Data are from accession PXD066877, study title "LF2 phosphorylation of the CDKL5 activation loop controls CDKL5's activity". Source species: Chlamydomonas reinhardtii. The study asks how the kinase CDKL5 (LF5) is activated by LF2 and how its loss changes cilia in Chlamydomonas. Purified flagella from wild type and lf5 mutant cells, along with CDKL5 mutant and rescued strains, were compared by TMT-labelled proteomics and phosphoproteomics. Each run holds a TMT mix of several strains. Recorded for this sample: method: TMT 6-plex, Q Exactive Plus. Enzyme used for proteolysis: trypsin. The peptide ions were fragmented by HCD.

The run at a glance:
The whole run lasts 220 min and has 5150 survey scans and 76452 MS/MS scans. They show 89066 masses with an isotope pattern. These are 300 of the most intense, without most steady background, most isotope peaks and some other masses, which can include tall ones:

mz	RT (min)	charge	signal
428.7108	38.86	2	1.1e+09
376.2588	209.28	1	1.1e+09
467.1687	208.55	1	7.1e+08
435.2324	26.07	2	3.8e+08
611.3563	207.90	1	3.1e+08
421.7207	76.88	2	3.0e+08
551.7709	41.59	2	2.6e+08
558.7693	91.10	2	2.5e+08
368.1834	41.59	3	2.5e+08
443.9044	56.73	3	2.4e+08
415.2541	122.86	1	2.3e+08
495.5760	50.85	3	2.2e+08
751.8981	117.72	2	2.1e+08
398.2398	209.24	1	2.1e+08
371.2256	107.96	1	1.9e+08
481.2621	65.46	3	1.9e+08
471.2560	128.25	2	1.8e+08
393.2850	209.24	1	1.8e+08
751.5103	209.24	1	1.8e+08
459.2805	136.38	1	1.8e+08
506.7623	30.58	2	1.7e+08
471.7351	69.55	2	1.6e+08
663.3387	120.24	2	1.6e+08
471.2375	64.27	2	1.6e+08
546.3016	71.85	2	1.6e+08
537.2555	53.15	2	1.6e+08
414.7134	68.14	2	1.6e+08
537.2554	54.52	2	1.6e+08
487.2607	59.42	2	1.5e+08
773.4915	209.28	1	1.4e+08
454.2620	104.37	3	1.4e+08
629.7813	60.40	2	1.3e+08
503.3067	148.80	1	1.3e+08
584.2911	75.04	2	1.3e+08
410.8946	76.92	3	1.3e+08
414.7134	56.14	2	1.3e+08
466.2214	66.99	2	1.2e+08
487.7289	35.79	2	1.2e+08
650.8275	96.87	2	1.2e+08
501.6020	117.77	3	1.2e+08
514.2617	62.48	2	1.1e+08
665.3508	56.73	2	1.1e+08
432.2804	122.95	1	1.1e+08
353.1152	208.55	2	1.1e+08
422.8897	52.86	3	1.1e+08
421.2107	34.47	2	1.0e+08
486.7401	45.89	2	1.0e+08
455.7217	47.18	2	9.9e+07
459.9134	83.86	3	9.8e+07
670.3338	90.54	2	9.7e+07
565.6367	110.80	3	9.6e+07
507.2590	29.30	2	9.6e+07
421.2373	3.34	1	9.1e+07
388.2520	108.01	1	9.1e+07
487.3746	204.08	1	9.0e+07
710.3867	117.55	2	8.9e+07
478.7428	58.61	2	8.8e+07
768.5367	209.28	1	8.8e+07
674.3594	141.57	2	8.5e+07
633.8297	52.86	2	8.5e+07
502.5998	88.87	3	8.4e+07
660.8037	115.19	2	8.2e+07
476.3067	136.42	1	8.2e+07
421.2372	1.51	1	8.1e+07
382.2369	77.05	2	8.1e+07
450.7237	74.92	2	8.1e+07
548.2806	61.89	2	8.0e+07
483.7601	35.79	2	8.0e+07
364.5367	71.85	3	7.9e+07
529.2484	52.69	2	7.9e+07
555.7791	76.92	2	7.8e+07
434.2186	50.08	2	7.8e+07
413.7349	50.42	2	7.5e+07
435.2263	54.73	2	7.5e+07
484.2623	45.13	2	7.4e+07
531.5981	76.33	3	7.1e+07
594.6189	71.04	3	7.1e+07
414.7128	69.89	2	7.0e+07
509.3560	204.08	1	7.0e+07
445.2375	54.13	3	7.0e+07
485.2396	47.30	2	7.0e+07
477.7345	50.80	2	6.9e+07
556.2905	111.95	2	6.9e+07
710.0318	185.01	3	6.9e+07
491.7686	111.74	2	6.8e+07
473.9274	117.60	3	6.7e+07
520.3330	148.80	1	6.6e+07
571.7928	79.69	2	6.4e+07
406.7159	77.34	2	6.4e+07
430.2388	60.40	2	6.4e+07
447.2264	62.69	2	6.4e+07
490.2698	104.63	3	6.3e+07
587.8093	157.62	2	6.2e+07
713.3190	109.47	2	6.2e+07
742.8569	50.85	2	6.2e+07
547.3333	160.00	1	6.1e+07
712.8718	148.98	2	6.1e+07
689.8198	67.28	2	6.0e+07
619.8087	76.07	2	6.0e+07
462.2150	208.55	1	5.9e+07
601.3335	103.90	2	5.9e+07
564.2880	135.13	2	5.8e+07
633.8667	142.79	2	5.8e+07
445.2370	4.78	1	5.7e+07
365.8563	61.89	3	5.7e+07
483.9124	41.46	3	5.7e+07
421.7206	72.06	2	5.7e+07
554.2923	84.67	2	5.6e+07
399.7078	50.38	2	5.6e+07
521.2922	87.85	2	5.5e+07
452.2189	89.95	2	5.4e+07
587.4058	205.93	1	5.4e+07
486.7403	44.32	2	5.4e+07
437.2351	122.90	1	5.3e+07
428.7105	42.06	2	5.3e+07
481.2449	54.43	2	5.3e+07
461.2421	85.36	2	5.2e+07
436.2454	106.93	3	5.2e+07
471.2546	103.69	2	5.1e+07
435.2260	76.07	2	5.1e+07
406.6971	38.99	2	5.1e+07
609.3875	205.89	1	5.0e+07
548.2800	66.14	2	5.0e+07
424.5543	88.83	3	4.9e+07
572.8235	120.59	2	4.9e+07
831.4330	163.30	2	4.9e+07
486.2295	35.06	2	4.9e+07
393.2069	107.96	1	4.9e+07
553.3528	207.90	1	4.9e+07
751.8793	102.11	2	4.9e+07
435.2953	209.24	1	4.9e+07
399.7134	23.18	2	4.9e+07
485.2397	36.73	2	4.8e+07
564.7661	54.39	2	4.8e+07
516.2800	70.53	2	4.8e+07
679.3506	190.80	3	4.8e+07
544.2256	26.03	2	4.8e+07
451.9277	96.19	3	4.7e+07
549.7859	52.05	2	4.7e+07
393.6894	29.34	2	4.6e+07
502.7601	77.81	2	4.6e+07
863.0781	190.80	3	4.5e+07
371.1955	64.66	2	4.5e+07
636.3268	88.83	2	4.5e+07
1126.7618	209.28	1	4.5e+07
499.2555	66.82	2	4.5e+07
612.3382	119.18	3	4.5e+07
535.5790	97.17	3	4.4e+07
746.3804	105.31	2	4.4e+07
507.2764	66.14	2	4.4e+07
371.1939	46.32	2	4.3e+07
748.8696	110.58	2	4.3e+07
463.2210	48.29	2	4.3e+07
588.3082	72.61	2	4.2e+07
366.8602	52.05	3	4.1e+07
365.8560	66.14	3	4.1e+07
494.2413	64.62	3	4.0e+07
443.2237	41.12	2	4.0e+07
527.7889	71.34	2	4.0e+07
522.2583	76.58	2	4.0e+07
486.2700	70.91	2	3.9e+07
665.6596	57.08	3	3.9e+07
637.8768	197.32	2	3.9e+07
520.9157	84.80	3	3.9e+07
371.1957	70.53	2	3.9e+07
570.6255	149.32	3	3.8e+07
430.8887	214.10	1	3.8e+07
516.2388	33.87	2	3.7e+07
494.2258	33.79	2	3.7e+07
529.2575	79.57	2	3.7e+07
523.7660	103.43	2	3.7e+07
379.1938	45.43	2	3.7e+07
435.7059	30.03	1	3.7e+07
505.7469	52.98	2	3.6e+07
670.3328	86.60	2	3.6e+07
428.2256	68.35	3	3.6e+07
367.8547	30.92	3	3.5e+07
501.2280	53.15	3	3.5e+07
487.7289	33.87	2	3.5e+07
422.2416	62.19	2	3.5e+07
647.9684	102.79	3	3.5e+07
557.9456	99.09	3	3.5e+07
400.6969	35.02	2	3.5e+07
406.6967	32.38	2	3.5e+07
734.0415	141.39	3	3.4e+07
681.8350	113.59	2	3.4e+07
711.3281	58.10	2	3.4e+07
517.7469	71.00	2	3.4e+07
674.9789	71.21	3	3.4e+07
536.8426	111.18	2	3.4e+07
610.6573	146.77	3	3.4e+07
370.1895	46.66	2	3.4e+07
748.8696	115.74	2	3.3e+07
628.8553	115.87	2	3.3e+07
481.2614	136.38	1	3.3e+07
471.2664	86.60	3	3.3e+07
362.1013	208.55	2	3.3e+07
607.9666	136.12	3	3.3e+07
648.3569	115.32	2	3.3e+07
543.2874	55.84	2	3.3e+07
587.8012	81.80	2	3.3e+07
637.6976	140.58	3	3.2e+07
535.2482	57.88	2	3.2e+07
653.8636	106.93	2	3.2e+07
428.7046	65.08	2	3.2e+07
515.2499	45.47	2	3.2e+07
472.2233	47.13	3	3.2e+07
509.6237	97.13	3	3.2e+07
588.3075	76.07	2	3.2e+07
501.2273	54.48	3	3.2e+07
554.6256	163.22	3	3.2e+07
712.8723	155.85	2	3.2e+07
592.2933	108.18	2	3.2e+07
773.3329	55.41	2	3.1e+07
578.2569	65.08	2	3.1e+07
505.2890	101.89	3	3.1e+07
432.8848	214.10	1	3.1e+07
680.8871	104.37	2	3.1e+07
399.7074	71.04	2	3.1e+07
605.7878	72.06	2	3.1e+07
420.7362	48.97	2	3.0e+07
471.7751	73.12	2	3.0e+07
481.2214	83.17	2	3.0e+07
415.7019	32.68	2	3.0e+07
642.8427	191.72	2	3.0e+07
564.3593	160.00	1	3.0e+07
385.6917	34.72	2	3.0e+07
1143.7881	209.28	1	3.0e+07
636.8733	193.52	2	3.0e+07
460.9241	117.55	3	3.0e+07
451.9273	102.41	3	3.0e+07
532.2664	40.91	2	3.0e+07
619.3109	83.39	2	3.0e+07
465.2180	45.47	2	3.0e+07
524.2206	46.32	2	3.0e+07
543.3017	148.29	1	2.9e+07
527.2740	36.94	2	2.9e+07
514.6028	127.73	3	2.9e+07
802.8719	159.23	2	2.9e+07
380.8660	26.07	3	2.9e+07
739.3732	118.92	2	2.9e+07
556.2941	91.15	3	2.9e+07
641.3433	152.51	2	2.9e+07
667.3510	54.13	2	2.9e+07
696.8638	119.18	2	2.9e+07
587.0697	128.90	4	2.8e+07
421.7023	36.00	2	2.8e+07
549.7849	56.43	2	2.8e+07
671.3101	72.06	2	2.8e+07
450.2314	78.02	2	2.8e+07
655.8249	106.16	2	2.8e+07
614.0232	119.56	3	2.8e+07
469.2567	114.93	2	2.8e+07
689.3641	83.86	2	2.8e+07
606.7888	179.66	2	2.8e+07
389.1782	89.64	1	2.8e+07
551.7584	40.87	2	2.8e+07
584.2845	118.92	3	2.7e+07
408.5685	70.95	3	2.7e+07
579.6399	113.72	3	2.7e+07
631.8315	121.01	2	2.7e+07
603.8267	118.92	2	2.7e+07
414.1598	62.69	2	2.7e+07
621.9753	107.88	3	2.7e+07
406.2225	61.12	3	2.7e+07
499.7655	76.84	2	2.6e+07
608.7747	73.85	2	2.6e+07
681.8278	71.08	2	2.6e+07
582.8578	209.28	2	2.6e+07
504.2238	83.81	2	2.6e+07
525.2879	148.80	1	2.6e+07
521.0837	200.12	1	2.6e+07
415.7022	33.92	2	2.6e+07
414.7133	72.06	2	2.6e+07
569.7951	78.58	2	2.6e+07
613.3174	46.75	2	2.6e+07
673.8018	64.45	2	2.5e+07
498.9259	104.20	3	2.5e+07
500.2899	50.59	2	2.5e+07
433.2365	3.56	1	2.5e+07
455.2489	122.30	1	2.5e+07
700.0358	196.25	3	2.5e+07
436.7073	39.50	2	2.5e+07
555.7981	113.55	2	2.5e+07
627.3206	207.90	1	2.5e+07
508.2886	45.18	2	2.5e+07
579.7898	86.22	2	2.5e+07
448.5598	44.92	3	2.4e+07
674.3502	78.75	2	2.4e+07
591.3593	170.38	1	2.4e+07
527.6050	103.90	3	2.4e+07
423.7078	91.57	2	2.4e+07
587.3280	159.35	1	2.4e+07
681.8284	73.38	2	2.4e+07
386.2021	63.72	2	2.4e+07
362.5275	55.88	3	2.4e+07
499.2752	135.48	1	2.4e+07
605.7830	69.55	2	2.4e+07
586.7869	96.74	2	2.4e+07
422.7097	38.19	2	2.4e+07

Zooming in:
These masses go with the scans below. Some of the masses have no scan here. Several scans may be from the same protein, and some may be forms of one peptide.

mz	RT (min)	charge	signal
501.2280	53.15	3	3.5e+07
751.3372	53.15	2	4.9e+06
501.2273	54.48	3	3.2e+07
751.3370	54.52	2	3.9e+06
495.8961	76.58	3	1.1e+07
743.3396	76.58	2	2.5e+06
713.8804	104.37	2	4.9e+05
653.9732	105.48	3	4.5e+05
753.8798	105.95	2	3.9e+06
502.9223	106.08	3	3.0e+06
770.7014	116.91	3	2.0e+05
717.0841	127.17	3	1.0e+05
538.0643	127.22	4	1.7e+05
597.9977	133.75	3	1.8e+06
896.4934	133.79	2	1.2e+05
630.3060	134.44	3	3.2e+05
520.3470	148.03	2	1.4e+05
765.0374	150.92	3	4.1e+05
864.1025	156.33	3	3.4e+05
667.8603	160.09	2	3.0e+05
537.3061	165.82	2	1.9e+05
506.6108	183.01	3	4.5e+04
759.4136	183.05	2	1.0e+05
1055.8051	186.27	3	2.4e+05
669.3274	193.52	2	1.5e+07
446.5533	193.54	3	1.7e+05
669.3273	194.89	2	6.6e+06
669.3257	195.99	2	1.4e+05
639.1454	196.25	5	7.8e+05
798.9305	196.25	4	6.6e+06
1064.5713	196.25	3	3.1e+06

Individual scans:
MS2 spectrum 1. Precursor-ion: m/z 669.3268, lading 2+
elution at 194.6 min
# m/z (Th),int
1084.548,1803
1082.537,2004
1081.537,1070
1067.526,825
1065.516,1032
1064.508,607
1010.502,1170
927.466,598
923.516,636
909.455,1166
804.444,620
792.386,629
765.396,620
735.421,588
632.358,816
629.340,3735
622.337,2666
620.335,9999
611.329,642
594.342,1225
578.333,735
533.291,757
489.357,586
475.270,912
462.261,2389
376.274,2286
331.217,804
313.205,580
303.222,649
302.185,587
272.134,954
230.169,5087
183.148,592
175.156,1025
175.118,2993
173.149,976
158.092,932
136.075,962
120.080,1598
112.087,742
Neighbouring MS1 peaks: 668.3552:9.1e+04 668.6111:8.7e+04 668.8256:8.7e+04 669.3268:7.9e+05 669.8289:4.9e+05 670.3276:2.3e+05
Annotation: 112.087 immonium R-NH3; 120.080 immonium F; 158.092 y(1)-NH3; 175.118 y(1); 230.169 whole tag; 272.134 y(2)-NH3; 303.222 a(1); 331.217 b(1); 475.270 b(3); 594.342 a(4); 620.335 precursor-H3PO4^2+; 622.337 b(4); 735.421 b(5); 765.396 y(6)-H3PO4; 804.444 b(6)-H3PO4; 909.455 y(8)-H3PO4
Leading candidate: (tmt)-TSGFLS(ph)FNR
Assignment confidence: secure, 99%
Source protein: EF-hand domain-containing protein (CHLRE_12g505250v5, A8IJV3)

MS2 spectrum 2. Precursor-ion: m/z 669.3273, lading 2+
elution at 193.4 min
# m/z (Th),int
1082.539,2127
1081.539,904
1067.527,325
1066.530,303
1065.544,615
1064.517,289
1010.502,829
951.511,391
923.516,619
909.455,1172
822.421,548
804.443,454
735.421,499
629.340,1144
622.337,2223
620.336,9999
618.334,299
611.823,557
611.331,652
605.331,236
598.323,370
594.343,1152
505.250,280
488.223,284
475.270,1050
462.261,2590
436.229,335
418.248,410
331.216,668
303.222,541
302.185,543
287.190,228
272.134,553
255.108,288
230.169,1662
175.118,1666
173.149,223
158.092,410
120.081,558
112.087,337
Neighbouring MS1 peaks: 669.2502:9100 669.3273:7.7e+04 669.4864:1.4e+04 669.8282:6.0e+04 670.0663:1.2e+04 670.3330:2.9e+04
Same precursor as scan 1. The peaks in common include that scan's b(1), b(3), b(4), b(5) and y(1).
Annotation: 112.087 immonium R-NH3; 120.081 immonium F; 158.092 y(1)-NH3; 175.118 y(1); 230.169 whole tag; 272.134 y(2)-NH3; 303.222 a(1); 331.216 b(1); 418.248 b(2); 436.229 y(3); 475.270 b(3); 505.250 y(4)-H3PO4; 594.343 a(4); 618.334 y(5)-H3PO4; 620.336 precursor-H3PO4^2+; 622.337 b(4); 735.421 b(5); 804.443 b(6)-H3PO4; 822.421 y(7)-H3PO4; 909.455 y(8)-H3PO4; 951.511 b(7)-H3PO4; 1065.544 b(8)-H3PO4
Leading candidate: (tmt)-TSGFLS(ph)FNR
Assignment confidence: secure, 99%
Source protein: EF-hand domain-containing protein (CHLRE_12g505250v5, A8IJV3)

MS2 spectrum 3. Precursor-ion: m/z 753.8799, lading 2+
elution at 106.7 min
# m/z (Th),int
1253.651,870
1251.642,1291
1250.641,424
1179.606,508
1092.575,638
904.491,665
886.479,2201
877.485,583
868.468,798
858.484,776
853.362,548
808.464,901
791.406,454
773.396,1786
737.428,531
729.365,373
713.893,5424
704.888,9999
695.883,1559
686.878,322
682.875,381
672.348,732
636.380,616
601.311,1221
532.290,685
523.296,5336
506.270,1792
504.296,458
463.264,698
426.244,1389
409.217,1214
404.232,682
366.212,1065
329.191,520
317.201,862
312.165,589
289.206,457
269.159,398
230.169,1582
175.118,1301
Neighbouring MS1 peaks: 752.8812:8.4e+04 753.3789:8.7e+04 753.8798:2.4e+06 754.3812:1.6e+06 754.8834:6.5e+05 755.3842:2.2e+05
Annotation: 175.118 y(1); 230.169 whole tag; 289.206 a(1); 312.165 y(3)-NH3; 317.201 b(1); 329.191 y(3); 404.232 b(2); 409.217 y(4)-NH3; 426.244 y(4); 504.296 a(3); 506.270 y(5)-NH3; 523.296 y(5); 532.290 b(3); 601.311 b(4)-H3PO4; 636.380 y(6); 672.348 b(5)-H3PO4; 704.888 precursor-H3PO4^2+; 737.428 y(7); 773.396 b(6)-H3PO4; 808.464 y(8); 853.362 b(6)-H2O; 877.485 y(9)-H3PO4; 886.479 b(7)-H3PO4; 1092.575 y(11)-H3PO4
Leading candidate: (tmt)-SSQS(ph)ATLPPPGR
Assignment confidence: secure, 99%
Source protein: EF-hand domain-containing protein (CHLRE_12g505250v5, A8IJV3)

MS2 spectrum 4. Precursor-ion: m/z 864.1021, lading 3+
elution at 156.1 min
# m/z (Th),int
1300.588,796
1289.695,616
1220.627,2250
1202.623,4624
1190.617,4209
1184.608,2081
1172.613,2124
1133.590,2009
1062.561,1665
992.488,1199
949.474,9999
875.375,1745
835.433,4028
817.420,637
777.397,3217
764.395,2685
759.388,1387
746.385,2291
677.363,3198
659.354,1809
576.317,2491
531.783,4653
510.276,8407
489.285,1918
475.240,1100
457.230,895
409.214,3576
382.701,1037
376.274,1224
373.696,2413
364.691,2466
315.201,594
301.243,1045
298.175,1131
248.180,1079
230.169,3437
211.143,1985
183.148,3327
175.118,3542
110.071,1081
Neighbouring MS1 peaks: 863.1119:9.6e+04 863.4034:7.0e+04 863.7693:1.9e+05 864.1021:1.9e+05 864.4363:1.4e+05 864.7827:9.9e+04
Annotation: 110.071 immonium H; 175.118 y(1); 183.148 int(PL-CO); 211.143 int(PL); 230.169 whole tag; 298.175 int(PLS); 489.285 b(3); 510.276 y(4); 576.317 b(4); 659.354 b(5)-H2O; 677.363 b(5); 746.385 b(6)-H2O; 764.395 b(6); 777.397 y(7)-H3PO4; 817.420 b(7)-H2O; 835.433 b(7); 875.375 y(7); 949.474 b(8); 992.488 y(9)-H3PO4; 1062.561 b(9); 1133.590 b(10); 1172.613 b(11)-H2O; 1190.617 b(11); 1202.623 y(11)-H3PO4; 1289.695 b(12); 1300.588 y(11)
Leading candidate: (tmt)-TSASTSANLAGVPLSQPST(ph)PTHR via the M+1 peak
Assignment confidence: probable, 85%
Close rivals: (tmt)-TSASTSANLAGVPLSQPS(ph)TPTHR via the M+1 peak (outside chance, 10%)
The fragments leave the site open.
Source protein: EF-hand domain-containing protein (CHLRE_12g505250v5, A8IJV3)

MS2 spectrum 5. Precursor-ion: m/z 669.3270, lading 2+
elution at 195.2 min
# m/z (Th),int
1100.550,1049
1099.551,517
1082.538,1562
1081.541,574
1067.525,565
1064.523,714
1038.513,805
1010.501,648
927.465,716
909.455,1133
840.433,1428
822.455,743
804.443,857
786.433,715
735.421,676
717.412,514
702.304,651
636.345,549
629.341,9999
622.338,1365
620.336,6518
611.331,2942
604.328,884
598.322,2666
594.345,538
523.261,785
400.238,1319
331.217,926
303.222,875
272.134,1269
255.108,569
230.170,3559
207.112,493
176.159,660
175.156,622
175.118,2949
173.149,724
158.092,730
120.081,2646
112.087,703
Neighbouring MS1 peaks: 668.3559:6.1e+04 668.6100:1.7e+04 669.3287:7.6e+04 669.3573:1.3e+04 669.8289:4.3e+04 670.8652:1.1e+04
Annotation: 112.087 immonium R-NH3; 120.081 immonium F; 158.092 y(1)-NH3; 175.118 y(1); 230.170 whole tag; 272.134 y(2)-NH3; 303.222 a(1); 331.217 b(1); 400.238 b(2)-H3PO4; 523.261 y(4); 604.328 b(4)-H3PO4; 620.336 precursor-H3PO4^2+; 636.345 y(5); 702.304 b(4); 717.412 b(5)-H3PO4; 804.443 b(6)-H3PO4; 840.433 y(7); 909.455 y(8)-H3PO4
Leading candidate: (tmt)-TS(ph)GFLSFNR
Assignment confidence: probable, 95%
Source protein: EF-hand domain-containing protein (CHLRE_12g505250v5, A8IJV3)

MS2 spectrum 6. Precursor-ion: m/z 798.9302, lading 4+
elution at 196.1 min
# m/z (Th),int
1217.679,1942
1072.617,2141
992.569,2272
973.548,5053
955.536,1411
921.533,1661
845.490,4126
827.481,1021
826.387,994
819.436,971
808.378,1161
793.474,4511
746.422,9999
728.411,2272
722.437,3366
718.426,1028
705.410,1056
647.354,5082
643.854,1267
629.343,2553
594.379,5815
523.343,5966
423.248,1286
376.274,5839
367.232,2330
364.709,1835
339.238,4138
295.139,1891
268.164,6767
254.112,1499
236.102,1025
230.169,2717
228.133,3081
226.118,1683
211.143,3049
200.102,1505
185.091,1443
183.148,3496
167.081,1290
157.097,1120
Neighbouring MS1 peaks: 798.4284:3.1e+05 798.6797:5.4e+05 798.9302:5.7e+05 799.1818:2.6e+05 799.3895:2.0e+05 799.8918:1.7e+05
Annotation: 157.097 int(GV); 167.081 int(PS-H2O); 183.148 int(PL-CO); 185.091 int(PS); 200.102 int(QA); 211.143 int(PL); 226.118 int(PQ); 228.133 int(VQ); 230.169 whole tag; 268.164 int(PLG); 367.232 int(VPLG); 376.274 y(1); 523.343 y(2); 594.379 y(3); 629.343 b(5)-H2O; 643.854 y(10)-H3PO4^2+; 647.354 b(5); 705.410 y(4)-NH3; 718.426 a(6); 722.437 y(4); 728.411 b(6)-H2O; 746.422 b(6); 793.474 y(5); 827.481 b(7)-H2O; 845.490 b(7); 921.533 y(6); 955.536 b(8)-H2O; 973.548 b(8); 992.569 y(7); 1072.617 b(9); 1217.679 y(9)
Leading candidate: (tmt)-TASGTVVQVPLGVPSPSS(ph)PQAQAQAFK(tmt) via the M+2 peak
Assignment confidence: favoured, 75%
Close rivals: (tmt)-TASGTVVQVPLGVPS(ph)PSSPQAQAQAFK(tmt) via the M+2 peak (outside chance, 15%)
The fragments leave the site open.
Source protein: EF-hand domain-containing protein (CHLRE_12g505250v5, A8IJV3)

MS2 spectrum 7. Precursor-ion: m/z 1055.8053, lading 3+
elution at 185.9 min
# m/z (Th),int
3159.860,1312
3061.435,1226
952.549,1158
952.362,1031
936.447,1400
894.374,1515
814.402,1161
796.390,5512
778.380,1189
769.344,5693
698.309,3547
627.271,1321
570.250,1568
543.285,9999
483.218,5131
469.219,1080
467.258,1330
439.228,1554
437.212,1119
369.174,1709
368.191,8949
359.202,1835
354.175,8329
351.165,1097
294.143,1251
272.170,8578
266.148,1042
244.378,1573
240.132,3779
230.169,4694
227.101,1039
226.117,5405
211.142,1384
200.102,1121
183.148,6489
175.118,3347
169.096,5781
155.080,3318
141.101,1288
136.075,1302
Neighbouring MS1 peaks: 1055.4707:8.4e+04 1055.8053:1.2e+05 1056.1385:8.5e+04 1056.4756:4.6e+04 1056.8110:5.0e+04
Annotation: none made
Leading candidate: no confident match

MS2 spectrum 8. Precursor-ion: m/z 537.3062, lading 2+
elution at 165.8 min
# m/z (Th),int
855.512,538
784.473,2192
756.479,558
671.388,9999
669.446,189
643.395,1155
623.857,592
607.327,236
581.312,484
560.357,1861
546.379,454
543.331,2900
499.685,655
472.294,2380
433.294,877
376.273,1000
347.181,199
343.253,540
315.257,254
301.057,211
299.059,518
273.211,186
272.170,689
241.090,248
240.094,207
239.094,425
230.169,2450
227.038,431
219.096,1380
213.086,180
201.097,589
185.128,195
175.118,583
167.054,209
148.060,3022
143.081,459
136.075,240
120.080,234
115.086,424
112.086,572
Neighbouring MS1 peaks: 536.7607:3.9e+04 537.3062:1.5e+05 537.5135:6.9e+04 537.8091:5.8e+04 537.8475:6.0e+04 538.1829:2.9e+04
Annotation: 115.086 int(AA-CO); 143.081 int(AA); 148.060 y(1); 185.128 int(LA); 219.096 y(2); 230.169 whole tag; 315.257 a(1); 343.253 b(1); 472.294 b(2); 543.331 b(3); 643.395 a(4); 671.388 b(4); 756.479 a(5); 784.473 b(5); 855.512 b(6)
Leading candidate: (tmt)-LEAQLAAE
Assignment confidence: secure, 99%
Source protein: Uncharacterized protein (CHLRE_12g495250v5, A0A2K3D212)

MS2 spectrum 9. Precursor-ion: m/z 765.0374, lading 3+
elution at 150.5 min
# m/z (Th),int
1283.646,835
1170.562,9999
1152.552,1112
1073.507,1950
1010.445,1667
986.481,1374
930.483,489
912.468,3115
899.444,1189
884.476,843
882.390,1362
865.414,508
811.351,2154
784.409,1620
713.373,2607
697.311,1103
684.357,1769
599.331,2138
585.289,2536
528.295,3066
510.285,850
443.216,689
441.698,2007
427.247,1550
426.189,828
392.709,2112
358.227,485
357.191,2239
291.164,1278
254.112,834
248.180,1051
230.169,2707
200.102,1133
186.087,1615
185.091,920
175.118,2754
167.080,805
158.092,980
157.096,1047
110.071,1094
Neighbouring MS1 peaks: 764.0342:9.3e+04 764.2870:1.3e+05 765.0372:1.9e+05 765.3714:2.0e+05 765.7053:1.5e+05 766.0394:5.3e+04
Annotation: 110.071 immonium H; 157.096 int(PS-CO); 158.092 y(1)-NH3; 167.080 int(PS-H2O); 175.118 y(1); 185.091 int(PS); 186.087 int(AN); 200.102 int(AQ); 230.169 whole tag; 358.227 b(2); 426.189 y(3)-NH3; 427.247 b(3)-H3PO4; 443.216 y(3); 528.295 b(4)-H3PO4; 585.289 y(5); 599.331 b(5)-H3PO4; 684.357 y(6); 697.311 b(5); 713.373 b(6)-H3PO4; 784.409 b(7)-H3PO4; 811.351 b(6); 882.390 b(7); 899.444 y(8); 912.468 b(8)-H3PO4; 986.481 y(9); 1010.445 b(8); 1073.507 y(10); 1152.552 y(11)-H2O; 1170.562 y(11); 1283.646 y(12)
Leading candidate: (tmt)-AGS(ph)TANAQLPSSSQVAAHMR
Assignment confidence: probable, 90%
Close rivals: (tmt)-AGST(ph)ANAQLPSSSQVAAHMR (outside chance, 10%)
The fragments leave the site open.
Source protein: EF-hand domain-containing protein (CHLRE_12g505250v5, A8IJV3)

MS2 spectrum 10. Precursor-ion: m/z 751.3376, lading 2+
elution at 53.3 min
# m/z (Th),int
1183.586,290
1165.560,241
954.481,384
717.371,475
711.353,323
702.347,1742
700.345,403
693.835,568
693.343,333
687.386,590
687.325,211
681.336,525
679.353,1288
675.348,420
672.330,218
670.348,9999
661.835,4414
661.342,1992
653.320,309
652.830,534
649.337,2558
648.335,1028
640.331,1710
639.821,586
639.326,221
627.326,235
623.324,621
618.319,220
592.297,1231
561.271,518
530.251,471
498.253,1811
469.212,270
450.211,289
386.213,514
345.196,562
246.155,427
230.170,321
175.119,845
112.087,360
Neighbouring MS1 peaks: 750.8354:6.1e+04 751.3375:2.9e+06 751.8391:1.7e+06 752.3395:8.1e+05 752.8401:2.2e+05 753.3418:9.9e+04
Annotation: 112.087 immonium R-NH3; 175.119 y(1); 230.170 whole tag; 246.155 y(2); 345.196 b(1); 386.213 y(4)-CH4SO; 450.211 y(4); 530.251 y(10)-H3PO4^2+; 561.271 b(3); 687.325 y(7)-H3PO4; 700.345 b(4)-NH3; 702.347 precursor-H3PO4^2+; 717.371 b(4); 954.481 b(7)-H3PO4
Leading candidate: (tmt)-DSERPGT(ph)GM(ox)AR
Assignment confidence: secure, 99%
Source protein: EF-hand domain-containing protein (CHLRE_12g505250v5, A8IJV3)

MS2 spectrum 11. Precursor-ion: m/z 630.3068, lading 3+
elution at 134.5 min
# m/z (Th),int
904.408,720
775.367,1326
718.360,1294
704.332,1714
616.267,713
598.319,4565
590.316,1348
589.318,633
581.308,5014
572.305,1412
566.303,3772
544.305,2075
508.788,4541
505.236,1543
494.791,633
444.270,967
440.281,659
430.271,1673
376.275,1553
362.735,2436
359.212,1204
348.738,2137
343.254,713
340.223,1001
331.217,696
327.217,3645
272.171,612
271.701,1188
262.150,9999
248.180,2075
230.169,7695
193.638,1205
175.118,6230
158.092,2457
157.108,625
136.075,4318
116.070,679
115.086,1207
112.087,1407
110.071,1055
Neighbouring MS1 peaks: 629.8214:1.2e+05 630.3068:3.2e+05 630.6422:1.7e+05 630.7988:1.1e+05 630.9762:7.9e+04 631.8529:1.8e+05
Annotation: 112.087 immonium R-NH3; 136.075 immonium Y; 157.108 y(1)-H2O; 158.092 y(1)-NH3; 175.118 y(1); 193.638 b(1)^2+; 230.169 whole tag; 262.150 y(2); 327.217 b(4)-H3PO4^2+; 362.735 b(5)-H3PO4^2+; 440.281 b(2)-NH3; 444.270 b(6)-H3PO4^2+; 505.236 y(5); 508.788 b(7)-H3PO4^2+; 544.305 b(8)-H3PO4^2+; 616.267 y(6)-NH3; 704.332 y(7); 775.367 y(8); 904.408 y(9)
Leading candidate: (tmt)-RALT(ph)AYEAAQGADSR
Assignment confidence: secure, 98%
Source protein: Uncharacterized protein (CHLRE_12g495250v5, A0A2K3D212)

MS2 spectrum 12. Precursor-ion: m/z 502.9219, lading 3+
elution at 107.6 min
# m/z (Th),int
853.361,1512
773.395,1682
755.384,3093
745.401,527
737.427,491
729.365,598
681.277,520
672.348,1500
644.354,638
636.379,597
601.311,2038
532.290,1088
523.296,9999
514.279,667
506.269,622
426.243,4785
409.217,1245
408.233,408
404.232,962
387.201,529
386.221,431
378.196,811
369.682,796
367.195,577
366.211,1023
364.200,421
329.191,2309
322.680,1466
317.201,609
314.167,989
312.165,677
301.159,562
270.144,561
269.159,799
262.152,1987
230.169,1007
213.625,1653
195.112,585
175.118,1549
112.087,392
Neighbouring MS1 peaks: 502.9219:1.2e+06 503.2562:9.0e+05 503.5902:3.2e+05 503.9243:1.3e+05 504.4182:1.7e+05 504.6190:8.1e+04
The same neutral mass as scan 3, in a different charge state. The peaks in common include scan 3's b(2), b(3), y(1), y(3), y(4), y(5), y(6) and y(7).
Annotation: 112.087 immonium R-NH3; 175.118 y(1); 195.112 int(PP); 213.625 y(4)^2+; 230.169 whole tag; 262.152 y(5)^2+; 312.165 y(3)-NH3; 317.201 b(1); 329.191 y(3); 386.221 b(2)-H2O; 404.232 b(2); 408.233 y(4)-H2O; 409.217 y(4)-NH3; 426.243 y(4); 506.269 y(5)-NH3; 514.279 b(3)-H2O; 523.296 y(5); 532.290 b(3); 601.311 b(4)-H3PO4; 636.379 y(6); 672.348 b(5)-H3PO4; 681.277 b(4)-H2O; 737.427 y(7); 773.395 b(6)-H3PO4; 853.361 b(6)-H2O
Leading candidate: (tmt)-SSQS(ph)ATLPPPGR
Assignment confidence: probable, 95%
Source protein: EF-hand domain-containing protein (CHLRE_12g505250v5, A8IJV3)

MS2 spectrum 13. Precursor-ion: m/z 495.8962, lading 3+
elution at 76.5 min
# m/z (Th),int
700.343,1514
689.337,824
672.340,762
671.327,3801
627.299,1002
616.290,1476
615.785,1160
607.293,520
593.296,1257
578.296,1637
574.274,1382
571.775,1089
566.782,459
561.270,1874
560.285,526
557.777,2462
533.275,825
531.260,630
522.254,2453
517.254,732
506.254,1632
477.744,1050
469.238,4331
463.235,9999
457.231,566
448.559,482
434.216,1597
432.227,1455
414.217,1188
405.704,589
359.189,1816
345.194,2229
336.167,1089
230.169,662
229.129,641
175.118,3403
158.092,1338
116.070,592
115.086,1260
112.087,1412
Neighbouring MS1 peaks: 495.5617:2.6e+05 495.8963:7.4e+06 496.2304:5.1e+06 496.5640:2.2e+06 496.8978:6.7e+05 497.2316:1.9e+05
Relative to scan 10, this peptide measures about 15.99 Da lighter. The peaks in common include that scan's b(1), b(3) and y(1). Moved by the same mass: that scan's y(4) to 434.216.
Annotation: 112.087 immonium R-NH3; 158.092 y(1)-NH3; 175.118 y(1); 229.129 y(2)-NH3; 230.169 whole tag; 336.167 y(7)-H3PO4^2+; 345.194 b(1); 359.189 b(4)^2+; 414.217 b(2)-H2O; 432.227 b(2); 434.216 y(4); 463.235 precursor-H3PO4^3+; 477.744 b(7)-H3PO4^2+; 506.254 b(8)-H3PO4^2+; 517.254 y(5)-H3PO4; 522.254 y(10)-H3PO4^2+; 533.275 a(3); 561.270 b(3); 571.775 b(9)-H3PO4^2+; 574.274 y(6)-H3PO4; 607.293 b(10)-H3PO4^2+; 671.327 y(7)-H3PO4; 700.343 b(4)-NH3
Leading candidate: (tmt)-DSERPGT(ph)GMAR
Assignment confidence: secure, 99%
Source protein: EF-hand domain-containing protein (CHLRE_12g505250v5, A8IJV3)

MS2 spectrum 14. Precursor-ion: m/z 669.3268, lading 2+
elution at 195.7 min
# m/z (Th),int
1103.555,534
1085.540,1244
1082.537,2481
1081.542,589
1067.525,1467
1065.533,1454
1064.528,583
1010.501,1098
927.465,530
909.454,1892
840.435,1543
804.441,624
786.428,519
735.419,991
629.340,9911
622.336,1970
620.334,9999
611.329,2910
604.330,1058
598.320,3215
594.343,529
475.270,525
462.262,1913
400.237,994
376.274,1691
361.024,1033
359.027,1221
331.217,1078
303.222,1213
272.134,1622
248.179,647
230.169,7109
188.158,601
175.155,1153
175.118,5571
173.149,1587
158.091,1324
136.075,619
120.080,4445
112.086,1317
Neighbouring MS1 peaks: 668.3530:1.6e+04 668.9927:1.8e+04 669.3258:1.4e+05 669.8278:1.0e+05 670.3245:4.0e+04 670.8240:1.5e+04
Same precursor as scan 1. Shared peaks include that scan's b(1), b(3), b(4), b(5) and y(1).
Annotation: 112.086 immonium R-NH3; 120.080 immonium F; 158.091 y(1)-NH3; 175.118 y(1); 230.169 whole tag; 272.134 y(2)-NH3; 303.222 a(1); 331.217 b(1); 400.237 b(2)-H2O; 475.270 b(3); 594.343 a(4); 604.330 b(4)-H2O; 620.334 precursor-H3PO4^2+; 622.336 b(4); 735.419 b(5); 804.441 b(6)-H3PO4; 909.454 y(8)-H3PO4
Leading candidate: (tmt)-TSGFLS(ph)FNR
Assignment confidence: probable, 90%
Close rivals: (tmt)-TS(ph)GFLSFNR (outside chance, 10%)
The fragments leave the site open.
Source protein: EF-hand domain-containing protein (CHLRE_12g505250v5, A8IJV3)

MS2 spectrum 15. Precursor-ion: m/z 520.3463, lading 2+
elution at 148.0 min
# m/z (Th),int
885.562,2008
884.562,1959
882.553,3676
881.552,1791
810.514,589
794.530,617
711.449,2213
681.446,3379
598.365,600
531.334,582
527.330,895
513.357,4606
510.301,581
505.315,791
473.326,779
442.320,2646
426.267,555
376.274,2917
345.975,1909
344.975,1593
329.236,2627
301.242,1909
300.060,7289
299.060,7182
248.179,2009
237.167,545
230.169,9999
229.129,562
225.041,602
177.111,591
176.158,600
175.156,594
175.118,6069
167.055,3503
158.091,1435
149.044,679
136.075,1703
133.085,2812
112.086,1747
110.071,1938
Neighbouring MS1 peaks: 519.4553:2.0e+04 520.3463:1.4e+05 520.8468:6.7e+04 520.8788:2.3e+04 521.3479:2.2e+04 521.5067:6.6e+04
Annotation: 112.086 immonium R-NH3; 158.091 y(1)-NH3; 175.118 y(1); 229.129 y(2)-NH3; 230.169 whole tag; 301.242 a(1); 329.236 b(1); 442.320 b(2); 510.301 y(5)-NH3; 513.357 b(3); 527.330 y(5); 598.365 y(6); 681.446 b(5); 711.449 y(7); 794.530 b(6)
Leading candidate: (tmt)-VLAPALAR
Assignment confidence: secure, 99%
Source protein: Uncharacterized protein (CHLRE_12g495250v5, A0A2K3D212)

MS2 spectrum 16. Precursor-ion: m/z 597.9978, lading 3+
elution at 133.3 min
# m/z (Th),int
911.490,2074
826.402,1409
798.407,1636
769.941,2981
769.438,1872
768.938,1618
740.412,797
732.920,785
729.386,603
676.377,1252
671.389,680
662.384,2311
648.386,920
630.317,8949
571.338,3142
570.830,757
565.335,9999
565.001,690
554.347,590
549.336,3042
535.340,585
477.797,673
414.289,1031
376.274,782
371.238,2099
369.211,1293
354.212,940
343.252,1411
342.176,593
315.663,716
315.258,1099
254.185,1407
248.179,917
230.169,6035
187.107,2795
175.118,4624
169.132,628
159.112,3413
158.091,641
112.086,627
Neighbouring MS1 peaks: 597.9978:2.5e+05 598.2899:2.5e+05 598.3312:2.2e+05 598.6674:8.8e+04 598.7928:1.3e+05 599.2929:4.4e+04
Annotation: 112.086 immonium R-NH3; 158.091 y(1)-NH3; 175.118 y(1); 230.169 whole tag; 315.258 a(1); 343.252 b(1); 354.212 y(3)-NH3; 371.238 y(3); 414.289 b(2); 477.797 y(6)^2+; 549.336 b(7)-H3PO4^2+; 554.347 b(4)-H3PO4; 565.335 precursor-H3PO4^3+; 570.830 y(8)^2+; 662.384 b(9)-H3PO4^2+; 676.377 y(11)-H3PO4^2+; 740.412 b(6)-H3PO4
Leading candidate: (tmt)-LAAS(ph)GEK(tmt)PEPVR
Assignment confidence: secure, 99%
Source protein: Uncharacterized protein (CHLRE_08g360900v5, A8J493)

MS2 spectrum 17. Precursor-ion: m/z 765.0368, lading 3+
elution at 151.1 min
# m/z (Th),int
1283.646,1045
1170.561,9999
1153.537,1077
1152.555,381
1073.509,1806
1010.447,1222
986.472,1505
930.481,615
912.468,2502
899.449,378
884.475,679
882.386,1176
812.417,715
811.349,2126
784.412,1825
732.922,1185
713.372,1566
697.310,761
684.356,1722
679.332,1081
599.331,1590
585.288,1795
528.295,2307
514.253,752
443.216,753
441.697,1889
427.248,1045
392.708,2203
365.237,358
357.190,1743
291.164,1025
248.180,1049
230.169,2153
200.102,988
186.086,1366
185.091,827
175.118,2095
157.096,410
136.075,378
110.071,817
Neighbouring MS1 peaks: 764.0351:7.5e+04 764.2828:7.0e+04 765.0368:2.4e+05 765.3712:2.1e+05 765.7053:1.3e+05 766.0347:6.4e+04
Same precursor as scan 9. Shared peaks include scan 9's y(3), y(5), y(6), y(8), y(9), y(10), y(11) and y(12).
Annotation: 110.071 immonium H; 157.096 int(PS-CO); 175.118 y(1); 185.091 int(PS); 186.086 int(AN); 200.102 int(AQ); 230.169 whole tag; 427.248 b(3)-H3PO4; 443.216 y(3); 514.253 y(4); 528.295 b(4)-H3PO4; 585.288 y(5); 599.331 b(5)-H3PO4; 684.356 y(6); 697.310 b(5); 713.372 b(6)-H3PO4; 784.412 b(7)-H3PO4; 811.349 b(6); 812.417 y(7); 882.386 b(7); 899.449 y(8); 912.468 b(8)-H3PO4; 986.472 y(9); 1010.447 b(8); 1073.509 y(10); 1152.555 y(11)-H2O; 1153.537 y(11)-NH3; 1170.561 y(11); 1283.646 y(12)
Leading candidate: (tmt)-AGS(ph)TANAQLPSSSQVAAHMR
Assignment confidence: probable, 85%
Close rivals: (tmt)-AGST(ph)ANAQLPSSSQVAAHMR (outside chance, 15%)
The fragments leave the site open.
Source protein: EF-hand domain-containing protein (CHLRE_12g505250v5, A8IJV3)

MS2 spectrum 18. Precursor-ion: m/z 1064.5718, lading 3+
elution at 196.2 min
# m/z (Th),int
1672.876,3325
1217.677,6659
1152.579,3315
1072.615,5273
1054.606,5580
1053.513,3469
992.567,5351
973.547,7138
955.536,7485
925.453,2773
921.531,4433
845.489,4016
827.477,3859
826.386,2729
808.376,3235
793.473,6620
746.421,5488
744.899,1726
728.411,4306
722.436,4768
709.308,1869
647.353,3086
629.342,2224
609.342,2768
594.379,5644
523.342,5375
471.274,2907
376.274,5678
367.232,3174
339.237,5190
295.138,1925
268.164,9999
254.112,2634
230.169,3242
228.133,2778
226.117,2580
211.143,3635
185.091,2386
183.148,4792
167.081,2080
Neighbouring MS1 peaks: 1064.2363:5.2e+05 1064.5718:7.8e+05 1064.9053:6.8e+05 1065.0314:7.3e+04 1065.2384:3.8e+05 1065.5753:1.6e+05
Annotation: 167.081 int(PS-H2O); 183.148 int(PL-CO); 185.091 int(PS); 211.143 int(PL); 226.117 int(PQ); 228.133 int(VQ); 230.169 whole tag; 268.164 int(PLG); 367.232 int(VPLG); 376.274 y(1); 471.274 b(3)-H3PO4; 523.342 y(2); 594.379 y(3); 609.342 y(9)^2+; 629.342 b(5)-H3PO4; 709.308 b(5)-H2O; 722.436 y(4); 728.411 b(6)-H3PO4; 744.899 y(12)^2+; 793.473 y(5); 808.376 b(6)-H2O; 826.386 b(6); 827.477 b(7)-H3PO4; 921.531 y(6); 925.453 b(7); 955.536 b(8)-H3PO4; 992.567 y(7); 1053.513 b(8); 1054.606 b(9)-H3PO4; 1152.579 b(9); 1217.677 y(9); 1672.876 y(14)
Leading candidate: (tmt)-TAS(ph)GTVVQVPLGVPSPSSPQAQAQAFK(tmt) via the M+1 peak
Assignment confidence: favoured, 65%
Close rivals: (tmt)-T(ph)ASGTVVQVPLGVPSPSSPQAQAQAFK(tmt) via the M+1 peak (outside chance, 35%)
The fragments leave the site open.
Source protein: EF-hand domain-containing protein (CHLRE_12g505250v5, A8IJV3)

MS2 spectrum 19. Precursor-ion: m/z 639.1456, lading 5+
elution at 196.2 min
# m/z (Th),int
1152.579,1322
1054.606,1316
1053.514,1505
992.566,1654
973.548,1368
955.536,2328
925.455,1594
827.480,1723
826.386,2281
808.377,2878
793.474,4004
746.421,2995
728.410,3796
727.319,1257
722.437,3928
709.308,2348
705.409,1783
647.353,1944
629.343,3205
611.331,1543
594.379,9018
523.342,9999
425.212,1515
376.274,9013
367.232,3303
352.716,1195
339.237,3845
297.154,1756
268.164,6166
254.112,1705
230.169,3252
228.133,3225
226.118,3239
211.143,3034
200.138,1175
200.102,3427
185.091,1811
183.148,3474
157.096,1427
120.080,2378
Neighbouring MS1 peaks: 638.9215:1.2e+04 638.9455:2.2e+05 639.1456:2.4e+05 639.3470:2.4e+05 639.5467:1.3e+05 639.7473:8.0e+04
Annotation: 120.080 immonium F; 157.096 int(GV); 183.148 int(PL-CO); 185.091 int(PS); 200.102 int(QA); 200.138 int(VQ-CO); 211.143 int(PL); 226.118 int(PQ); 228.133 int(VQ); 230.169 whole tag; 268.164 int(PLG); 297.154 int(PQA); 367.232 int(VPLG); 376.274 y(1); 425.212 int(PQAQ); 523.342 y(2); 594.379 y(3); 629.343 b(5)-H3PO4; 705.409 y(4)-NH3; 709.308 b(5)-H2O; 722.437 y(4); 727.319 b(5); 728.410 b(6)-H3PO4; 793.474 y(5); 808.377 b(6)-H2O; 826.386 b(6); 827.480 b(7)-H3PO4; 925.455 b(7); 955.536 b(8)-H3PO4; 992.566 y(7); 1053.514 b(8); 1054.606 b(9)-H3PO4; 1152.579 b(9)
Leading candidate: (tmt)-TAS(ph)GTVVQVPLGVPSPSSPQAQAQAFK(tmt) via the M+1 peak
Assignment confidence: favoured, 70%
Close rivals: (tmt)-T(ph)ASGTVVQVPLGVPSPSSPQAQAQAFK(tmt) via the M+1 peak (outside chance, 20%)
The fragments leave the site open.
Source protein: EF-hand domain-containing protein (CHLRE_12g505250v5, A8IJV3)

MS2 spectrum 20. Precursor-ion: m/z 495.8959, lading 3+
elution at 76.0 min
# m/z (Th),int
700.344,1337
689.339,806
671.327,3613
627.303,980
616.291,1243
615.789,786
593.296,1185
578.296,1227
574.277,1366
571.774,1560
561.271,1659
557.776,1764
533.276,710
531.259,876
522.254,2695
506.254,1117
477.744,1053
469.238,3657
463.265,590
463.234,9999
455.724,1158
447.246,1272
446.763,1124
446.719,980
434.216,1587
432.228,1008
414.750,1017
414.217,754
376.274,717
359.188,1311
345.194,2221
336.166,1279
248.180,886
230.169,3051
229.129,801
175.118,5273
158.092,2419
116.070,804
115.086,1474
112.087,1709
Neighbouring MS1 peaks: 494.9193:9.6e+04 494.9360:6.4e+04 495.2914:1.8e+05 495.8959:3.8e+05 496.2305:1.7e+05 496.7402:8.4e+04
Same precursor as scan 13. Recurring here: that scan's b(1), b(2), b(3), b(4)^2+, y(1) and y(4).
Annotation: 112.087 immonium R-NH3; 158.092 y(1)-NH3; 175.118 y(1); 229.129 y(2)-NH3; 230.169 whole tag; 336.166 y(7)-H3PO4^2+; 345.194 b(1); 359.188 b(4)^2+; 414.217 b(2)-H2O; 432.228 b(2); 434.216 y(4); 463.234 precursor-H3PO4^3+; 477.744 b(7)-H3PO4^2+; 506.254 b(8)-H3PO4^2+; 522.254 y(10)-H3PO4^2+; 533.276 a(3); 561.271 b(3); 571.774 b(9)-H3PO4^2+; 574.277 y(6)-H3PO4; 671.327 y(7)-H3PO4; 700.344 b(4)-NH3
Leading candidate: (tmt)-DSERPGT(ph)GMAR
Assignment confidence: secure, 99%
Source protein: EF-hand domain-containing protein (CHLRE_12g505250v5, A8IJV3)

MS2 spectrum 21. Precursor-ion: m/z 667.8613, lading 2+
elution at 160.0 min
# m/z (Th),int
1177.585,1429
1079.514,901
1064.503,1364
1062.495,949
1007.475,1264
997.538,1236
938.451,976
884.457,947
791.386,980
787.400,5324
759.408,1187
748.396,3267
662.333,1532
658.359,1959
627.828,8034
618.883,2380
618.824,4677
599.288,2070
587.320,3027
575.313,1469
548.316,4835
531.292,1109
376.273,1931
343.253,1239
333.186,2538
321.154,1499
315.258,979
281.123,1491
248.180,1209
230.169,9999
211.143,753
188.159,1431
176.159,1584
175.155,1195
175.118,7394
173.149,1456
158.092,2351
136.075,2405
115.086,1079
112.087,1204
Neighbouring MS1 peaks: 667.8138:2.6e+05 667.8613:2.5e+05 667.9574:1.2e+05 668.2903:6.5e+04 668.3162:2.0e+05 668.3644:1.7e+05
Annotation: 112.087 immonium R-NH3; 136.075 immonium Y; 158.092 y(1)-NH3; 175.118 y(1); 211.143 int(PL); 230.169 whole tag; 315.258 a(1); 321.154 y(2)-NH3; 343.253 b(1); 531.292 y(4)-NH3; 548.316 y(4); 587.320 b(3); 658.359 b(4); 748.396 y(6); 759.408 a(5); 787.400 b(5); 884.457 b(6); 997.538 b(7)
Leading candidate: (tmt)-LEDAEPLYR
Assignment confidence: favoured, 75%
Close rivals: (tmt)-LDEAEPLYR (outside chance, 25%)
More than one sequence is compatible with the scan.
Source protein: Uncharacterized protein (CHLRE_12g495250v5, A0A2K3D212), if the peptide is right

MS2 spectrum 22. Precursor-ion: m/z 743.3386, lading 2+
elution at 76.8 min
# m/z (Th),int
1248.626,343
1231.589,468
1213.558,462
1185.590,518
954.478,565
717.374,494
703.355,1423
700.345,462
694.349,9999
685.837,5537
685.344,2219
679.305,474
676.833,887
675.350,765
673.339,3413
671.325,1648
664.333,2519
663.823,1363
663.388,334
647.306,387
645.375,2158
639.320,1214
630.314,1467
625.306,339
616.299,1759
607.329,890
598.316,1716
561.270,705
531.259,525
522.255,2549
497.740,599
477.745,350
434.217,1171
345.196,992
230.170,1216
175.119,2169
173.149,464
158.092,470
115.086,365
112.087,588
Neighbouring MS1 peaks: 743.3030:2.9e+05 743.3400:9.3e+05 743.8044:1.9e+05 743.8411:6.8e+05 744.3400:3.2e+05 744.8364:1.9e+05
The same neutral mass as scan 20, at another charge. The peaks in common include scan 20's b(1), b(3), y(1) and y(4).
Annotation: 112.087 immonium R-NH3; 158.092 y(1)-NH3; 175.119 y(1); 230.170 whole tag; 345.196 b(1); 434.217 y(4); 477.745 b(7)-H3PO4^2+; 522.255 y(10)-H3PO4^2+; 561.270 b(3); 671.325 y(7)-H3PO4; 694.349 precursor-H3PO4^2+; 700.345 b(4)-NH3; 717.374 b(4); 954.478 b(7)-H3PO4
Leading candidate: (tmt)-DSERPGT(ph)GMAR
Assignment confidence: secure, 99%
Source protein: EF-hand domain-containing protein (CHLRE_12g505250v5, A8IJV3)

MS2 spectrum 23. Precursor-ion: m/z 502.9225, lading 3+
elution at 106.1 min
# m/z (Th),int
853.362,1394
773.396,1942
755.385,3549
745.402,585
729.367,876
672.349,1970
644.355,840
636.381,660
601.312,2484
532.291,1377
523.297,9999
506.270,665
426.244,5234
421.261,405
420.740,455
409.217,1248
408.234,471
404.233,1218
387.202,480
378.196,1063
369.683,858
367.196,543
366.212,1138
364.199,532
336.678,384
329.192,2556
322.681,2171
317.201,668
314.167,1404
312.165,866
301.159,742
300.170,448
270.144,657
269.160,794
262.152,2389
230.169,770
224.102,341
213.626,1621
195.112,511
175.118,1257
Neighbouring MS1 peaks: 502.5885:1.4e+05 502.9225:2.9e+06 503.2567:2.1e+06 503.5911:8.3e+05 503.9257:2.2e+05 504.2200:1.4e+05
Same neutral mass as scan 3, at another charge. The peaks in common include that scan's b(1), b(2), b(3), y(1), y(3), y(4), y(5) and y(6).
Annotation: 175.118 y(1); 195.112 int(PP); 213.626 y(4)^2+; 230.169 whole tag; 262.152 y(5)^2+; 312.165 y(3)-NH3; 317.201 b(1); 329.192 y(3); 404.233 b(2); 408.234 y(4)-H2O; 409.217 y(4)-NH3; 426.244 y(4); 506.270 y(5)-NH3; 523.297 y(5); 532.291 b(3); 601.312 b(4)-H3PO4; 636.381 y(6); 672.349 b(5)-H3PO4; 773.396 b(6)-H3PO4; 853.362 b(6)-H2O
Leading candidate: (tmt)-SSQS(ph)ATLPPPGR
Assignment confidence: secure, 98%
Source protein: EF-hand domain-containing protein (CHLRE_12g505250v5, A8IJV3)

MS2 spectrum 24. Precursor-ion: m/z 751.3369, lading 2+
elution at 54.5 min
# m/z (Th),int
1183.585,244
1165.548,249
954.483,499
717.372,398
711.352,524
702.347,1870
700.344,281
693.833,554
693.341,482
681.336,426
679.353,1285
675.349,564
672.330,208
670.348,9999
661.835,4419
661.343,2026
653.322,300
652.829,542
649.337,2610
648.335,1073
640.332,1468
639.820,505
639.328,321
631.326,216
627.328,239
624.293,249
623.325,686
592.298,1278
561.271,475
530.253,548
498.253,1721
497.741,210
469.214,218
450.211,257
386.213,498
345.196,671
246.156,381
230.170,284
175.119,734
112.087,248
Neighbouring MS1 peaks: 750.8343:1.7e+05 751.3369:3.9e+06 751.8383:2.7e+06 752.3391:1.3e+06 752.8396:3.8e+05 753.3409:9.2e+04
Same precursor as scan 10. Shared peaks include scan 10's b(1), b(3), b(4), y(1), y(2) and y(4).
Annotation: 112.087 immonium R-NH3; 175.119 y(1); 230.170 whole tag; 246.156 y(2); 345.196 b(1); 386.213 y(4)-CH4SO; 450.211 y(4); 530.253 y(10)-H3PO4^2+; 561.271 b(3); 700.344 b(4)-NH3; 702.347 precursor-H3PO4^2+; 717.372 b(4); 954.483 b(7)-H3PO4
Leading candidate: (tmt)-DSERPGT(ph)GM(ox)AR
Assignment confidence: secure, 99%
Source protein: EF-hand domain-containing protein (CHLRE_12g505250v5, A8IJV3)

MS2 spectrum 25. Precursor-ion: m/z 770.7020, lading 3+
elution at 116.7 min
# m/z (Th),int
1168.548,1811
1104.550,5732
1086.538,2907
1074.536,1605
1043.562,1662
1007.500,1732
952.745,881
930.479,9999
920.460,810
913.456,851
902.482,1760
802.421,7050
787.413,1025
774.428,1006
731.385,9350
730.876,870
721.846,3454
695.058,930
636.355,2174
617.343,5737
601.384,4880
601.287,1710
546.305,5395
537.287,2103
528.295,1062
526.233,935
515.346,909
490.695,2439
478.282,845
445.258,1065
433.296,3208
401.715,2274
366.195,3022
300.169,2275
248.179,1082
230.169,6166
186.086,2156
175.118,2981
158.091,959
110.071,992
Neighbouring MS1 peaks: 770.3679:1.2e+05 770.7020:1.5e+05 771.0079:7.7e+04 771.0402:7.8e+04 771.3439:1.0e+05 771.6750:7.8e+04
Annotation: 110.071 immonium H; 158.091 y(1)-NH3; 175.118 y(1); 186.086 int(AN); 230.169 whole tag; 445.258 b(3); 528.295 b(4)-H2O; 537.287 y(5)-CH4SO; 546.305 b(4); 601.287 y(5); 617.343 b(5); 636.355 y(6)-CH4SO; 731.385 b(6); 774.428 a(7); 802.421 b(7); 902.482 a(8); 913.456 b(8)-NH3; 930.479 b(8); 1043.562 b(9); 1168.548 y(11)-H3PO4
Leading candidate: (tmt)-AGSTANAQLPSSS(ph)QVAAHM(ox)R via the M+1 peak
Assignment confidence: uncertain, 40%
Close rivals: (tmt)-AGSTANAQLPSS(ph)SQVAAHM(ox)R via the M+1 peak (outside chance, 25%); (tmt)-AGSTANAQLPS(ph)SSQVAAHM(ox)R via the M+1 peak (outside chance, 20%)
The fragments leave the site open.
Source protein: EF-hand domain-containing protein (CHLRE_12g505250v5, A8IJV3)

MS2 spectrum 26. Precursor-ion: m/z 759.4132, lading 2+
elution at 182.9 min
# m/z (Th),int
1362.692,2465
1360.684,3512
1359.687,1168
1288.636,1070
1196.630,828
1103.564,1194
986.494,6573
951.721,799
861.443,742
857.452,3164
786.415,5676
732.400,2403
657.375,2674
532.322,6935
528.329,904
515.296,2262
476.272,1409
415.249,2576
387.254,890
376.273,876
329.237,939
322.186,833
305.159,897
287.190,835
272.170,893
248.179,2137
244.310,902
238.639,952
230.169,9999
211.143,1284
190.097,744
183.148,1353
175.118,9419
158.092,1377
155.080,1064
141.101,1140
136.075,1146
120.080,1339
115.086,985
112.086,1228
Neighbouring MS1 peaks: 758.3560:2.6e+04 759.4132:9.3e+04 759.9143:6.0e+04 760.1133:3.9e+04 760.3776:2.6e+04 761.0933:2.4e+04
Annotation: 112.086 immonium R-NH3; 120.080 immonium F; 158.092 y(1)-NH3; 175.118 y(1); 183.148 int(PL-CO); 211.143 int(PL); 230.169 whole tag; 287.190 b(1); 305.159 y(2)-NH3; 322.186 y(2); 387.254 a(2); 415.249 b(2); 515.296 y(4)-NH3; 528.329 b(3); 532.322 y(4); 657.375 b(4); 732.400 y(6); 786.415 b(5); 857.452 b(6); 861.443 y(7); 986.494 b(7); 1103.564 y(9); 1196.630 b(9)
Leading candidate: (tmt)-GQLEEAEPLFR
Assignment confidence: secure, 99%
Source protein: Uncharacterized protein (CHLRE_12g495250v5, A0A2K3D212)

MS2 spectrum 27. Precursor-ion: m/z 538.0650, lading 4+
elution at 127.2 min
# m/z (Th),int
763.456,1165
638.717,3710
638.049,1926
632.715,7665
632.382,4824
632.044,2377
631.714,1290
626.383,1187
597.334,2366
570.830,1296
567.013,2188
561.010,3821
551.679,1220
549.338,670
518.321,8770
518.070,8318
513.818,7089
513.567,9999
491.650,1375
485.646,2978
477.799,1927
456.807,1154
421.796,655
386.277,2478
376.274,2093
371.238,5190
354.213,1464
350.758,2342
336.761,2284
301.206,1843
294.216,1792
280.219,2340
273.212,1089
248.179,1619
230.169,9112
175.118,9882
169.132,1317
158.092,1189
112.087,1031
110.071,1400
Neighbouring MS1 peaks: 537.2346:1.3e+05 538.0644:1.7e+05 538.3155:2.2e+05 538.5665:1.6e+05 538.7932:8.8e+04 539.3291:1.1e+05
Compared with scan 16, the neutral mass is about 357.26 Da heavier. Recurring here: that scan's y(1), y(3), y(6)^2+ and y(8)^2+.
Annotation: 112.087 immonium R-NH3; 158.092 y(1)-NH3; 175.118 y(1); 230.169 whole tag; 294.216 b(1)^2+; 350.758 b(2)^2+; 354.213 y(3)-NH3; 371.238 y(3); 386.277 b(3)^2+; 421.796 b(4)^2+; 477.799 y(6)^2+; 513.567 precursor-H3PO4^4+; 513.818 precursor-H3PO4^4+ iso1; 549.338 b(7)-H3PO4^2+; 570.830 y(8)^2+; 597.334 y(5)
Leading candidate: (tmt)-K(tmt)LAAS(ph)GEK(tmt)PEPVR
Assignment confidence: secure, 99%
Source protein: Uncharacterized protein (CHLRE_08g360900v5, A8J493)

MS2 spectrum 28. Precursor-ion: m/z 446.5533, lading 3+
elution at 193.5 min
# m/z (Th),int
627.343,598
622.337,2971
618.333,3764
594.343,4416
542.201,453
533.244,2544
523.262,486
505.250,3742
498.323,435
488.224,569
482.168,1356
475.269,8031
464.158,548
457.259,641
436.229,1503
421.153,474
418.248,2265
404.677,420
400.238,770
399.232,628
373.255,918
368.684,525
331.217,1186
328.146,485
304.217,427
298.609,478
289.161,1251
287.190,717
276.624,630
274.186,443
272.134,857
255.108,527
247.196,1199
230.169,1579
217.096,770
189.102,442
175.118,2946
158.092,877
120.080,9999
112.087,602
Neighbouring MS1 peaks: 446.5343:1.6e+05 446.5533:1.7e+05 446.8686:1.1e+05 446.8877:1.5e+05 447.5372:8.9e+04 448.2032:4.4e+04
The same neutral mass as scan 1, at another charge. The peaks in common include scan 1's b(1), b(3), b(4) and y(1).
Annotation: 112.087 immonium R-NH3; 120.080 immonium F; 158.092 y(1)-NH3; 175.118 y(1); 230.169 whole tag; 272.134 y(2)-NH3; 289.161 y(2); 331.217 b(1); 400.238 b(2)-H2O; 418.248 b(2); 436.229 y(3); 457.259 b(3)-H2O; 475.269 b(3); 505.250 y(4)-H3PO4; 542.201 int(LS(ph)FN); 594.343 a(4); 618.333 y(5)-H3PO4; 622.337 b(4)
Leading candidate: (tmt)-TSGFLS(ph)FNR
Assignment confidence: secure, 99%
Source protein: EF-hand domain-containing protein (CHLRE_12g505250v5, A8IJV3)

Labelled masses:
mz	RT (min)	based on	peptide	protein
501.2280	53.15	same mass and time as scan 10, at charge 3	(tmt)-DSERPGT(ph)GM(ox)AR	EF-hand domain-containing protein (A8IJV3)
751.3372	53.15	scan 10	(tmt)-DSERPGT(ph)GM(ox)AR	EF-hand domain-containing protein (A8IJV3)
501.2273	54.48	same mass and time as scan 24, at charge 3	(tmt)-DSERPGT(ph)GM(ox)AR	EF-hand domain-containing protein (A8IJV3)
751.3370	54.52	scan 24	(tmt)-DSERPGT(ph)GM(ox)AR	EF-hand domain-containing protein (A8IJV3)
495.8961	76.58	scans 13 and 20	(tmt)-DSERPGT(ph)GMAR	EF-hand domain-containing protein (A8IJV3)
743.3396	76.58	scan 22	(tmt)-DSERPGT(ph)GMAR	EF-hand domain-containing protein (A8IJV3)
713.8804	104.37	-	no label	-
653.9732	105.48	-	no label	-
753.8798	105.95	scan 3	(tmt)-SSQS(ph)ATLPPPGR	EF-hand domain-containing protein (A8IJV3)
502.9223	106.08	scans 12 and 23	(tmt)-SSQS(ph)ATLPPPGR	EF-hand domain-containing protein (A8IJV3)
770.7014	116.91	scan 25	(tmt)-AGSTANAQLPSSS(ph)QVAAHM(ox)R via the M+1 peak (site uncertain)	EF-hand domain-containing protein (A8IJV3)
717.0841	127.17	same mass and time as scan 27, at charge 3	(tmt)-K(tmt)LAAS(ph)GEK(tmt)PEPVR	Uncharacterized protein (A8J493)
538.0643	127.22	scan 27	(tmt)-K(tmt)LAAS(ph)GEK(tmt)PEPVR	Uncharacterized protein (A8J493)
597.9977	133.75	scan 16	(tmt)-LAAS(ph)GEK(tmt)PEPVR	Uncharacterized protein (A8J493)
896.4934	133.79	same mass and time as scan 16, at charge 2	(tmt)-LAAS(ph)GEK(tmt)PEPVR	Uncharacterized protein (A8J493)
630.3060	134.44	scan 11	(tmt)-RALT(ph)AYEAAQGADSR	Uncharacterized protein (A0A2K3D212)
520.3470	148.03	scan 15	(tmt)-VLAPALAR	Uncharacterized protein (A0A2K3D212)
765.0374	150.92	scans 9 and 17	(tmt)-AGS(ph)TANAQLPSSSQVAAHMR (site uncertain)	EF-hand domain-containing protein (A8IJV3)
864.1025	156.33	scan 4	(tmt)-TSASTSANLAGVPLSQPST(ph)PTHR via the M+1 peak (site uncertain)	EF-hand domain-containing protein (A8IJV3)
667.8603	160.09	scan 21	(tmt)-LEDAEPLYR (uncertain)	Uncharacterized protein (A0A2K3D212), if the peptide is right
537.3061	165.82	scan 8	(tmt)-LEAQLAAE	Uncharacterized protein (A0A2K3D212)
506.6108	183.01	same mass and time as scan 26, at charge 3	(tmt)-GQLEEAEPLFR	Uncharacterized protein (A0A2K3D212)
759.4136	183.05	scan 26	(tmt)-GQLEEAEPLFR	Uncharacterized protein (A0A2K3D212)
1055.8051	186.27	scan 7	no label	-
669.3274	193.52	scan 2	(tmt)-TSGFLS(ph)FNR	EF-hand domain-containing protein (A8IJV3)
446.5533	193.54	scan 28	(tmt)-TSGFLS(ph)FNR	EF-hand domain-containing protein (A8IJV3)
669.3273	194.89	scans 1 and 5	(tmt)-TSGFLS(ph)FNR	EF-hand domain-containing protein (A8IJV3)
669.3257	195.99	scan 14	(tmt)-TSGFLS(ph)FNR (site uncertain)	EF-hand domain-containing protein (A8IJV3)
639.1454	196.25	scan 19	(tmt)-TAS(ph)GTVVQVPLGVPSPSSPQAQAQAFK(tmt) via the M+1 peak (site uncertain)	EF-hand domain-containing protein (A8IJV3)
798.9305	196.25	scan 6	(tmt)-TASGTVVQVPLGVPSPSS(ph)PQAQAQAFK(tmt) via the M+2 peak (site uncertain)	EF-hand domain-containing protein (A8IJV3)
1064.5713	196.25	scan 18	(tmt)-TAS(ph)GTVVQVPLGVPSPSSPQAQAQAFK(tmt) via the M+1 peak (site uncertain)	EF-hand domain-containing protein (A8IJV3)

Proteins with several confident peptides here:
- Scans 1, 2, 3, 4, 5, 6, 9, 10, 12, 13, 14, 17, 18, 19, 20, 22, 23, 24, 25 and 28: 6 peptides of EF-hand domain-containing protein (CHLRE_12g505250v5, A8IJV3). These scans cover residues 83-91, 101-123, 179-210 and 220-257 of its 459 residues.
- Scans 8, 11, 15 and 26: 4 peptides of Uncharacterized protein (CHLRE_12g495250v5, A0A2K3D212). These scans cover residues 130-137, 489-503, 604-614 and 723-730 of its 730 residues. Scan 21 may belong here too.
- Scans 16 and 27: 2 peptides of Uncharacterized protein (CHLRE_08g360900v5, A8J493). These scans cover residues 65-77 of its 145 residues.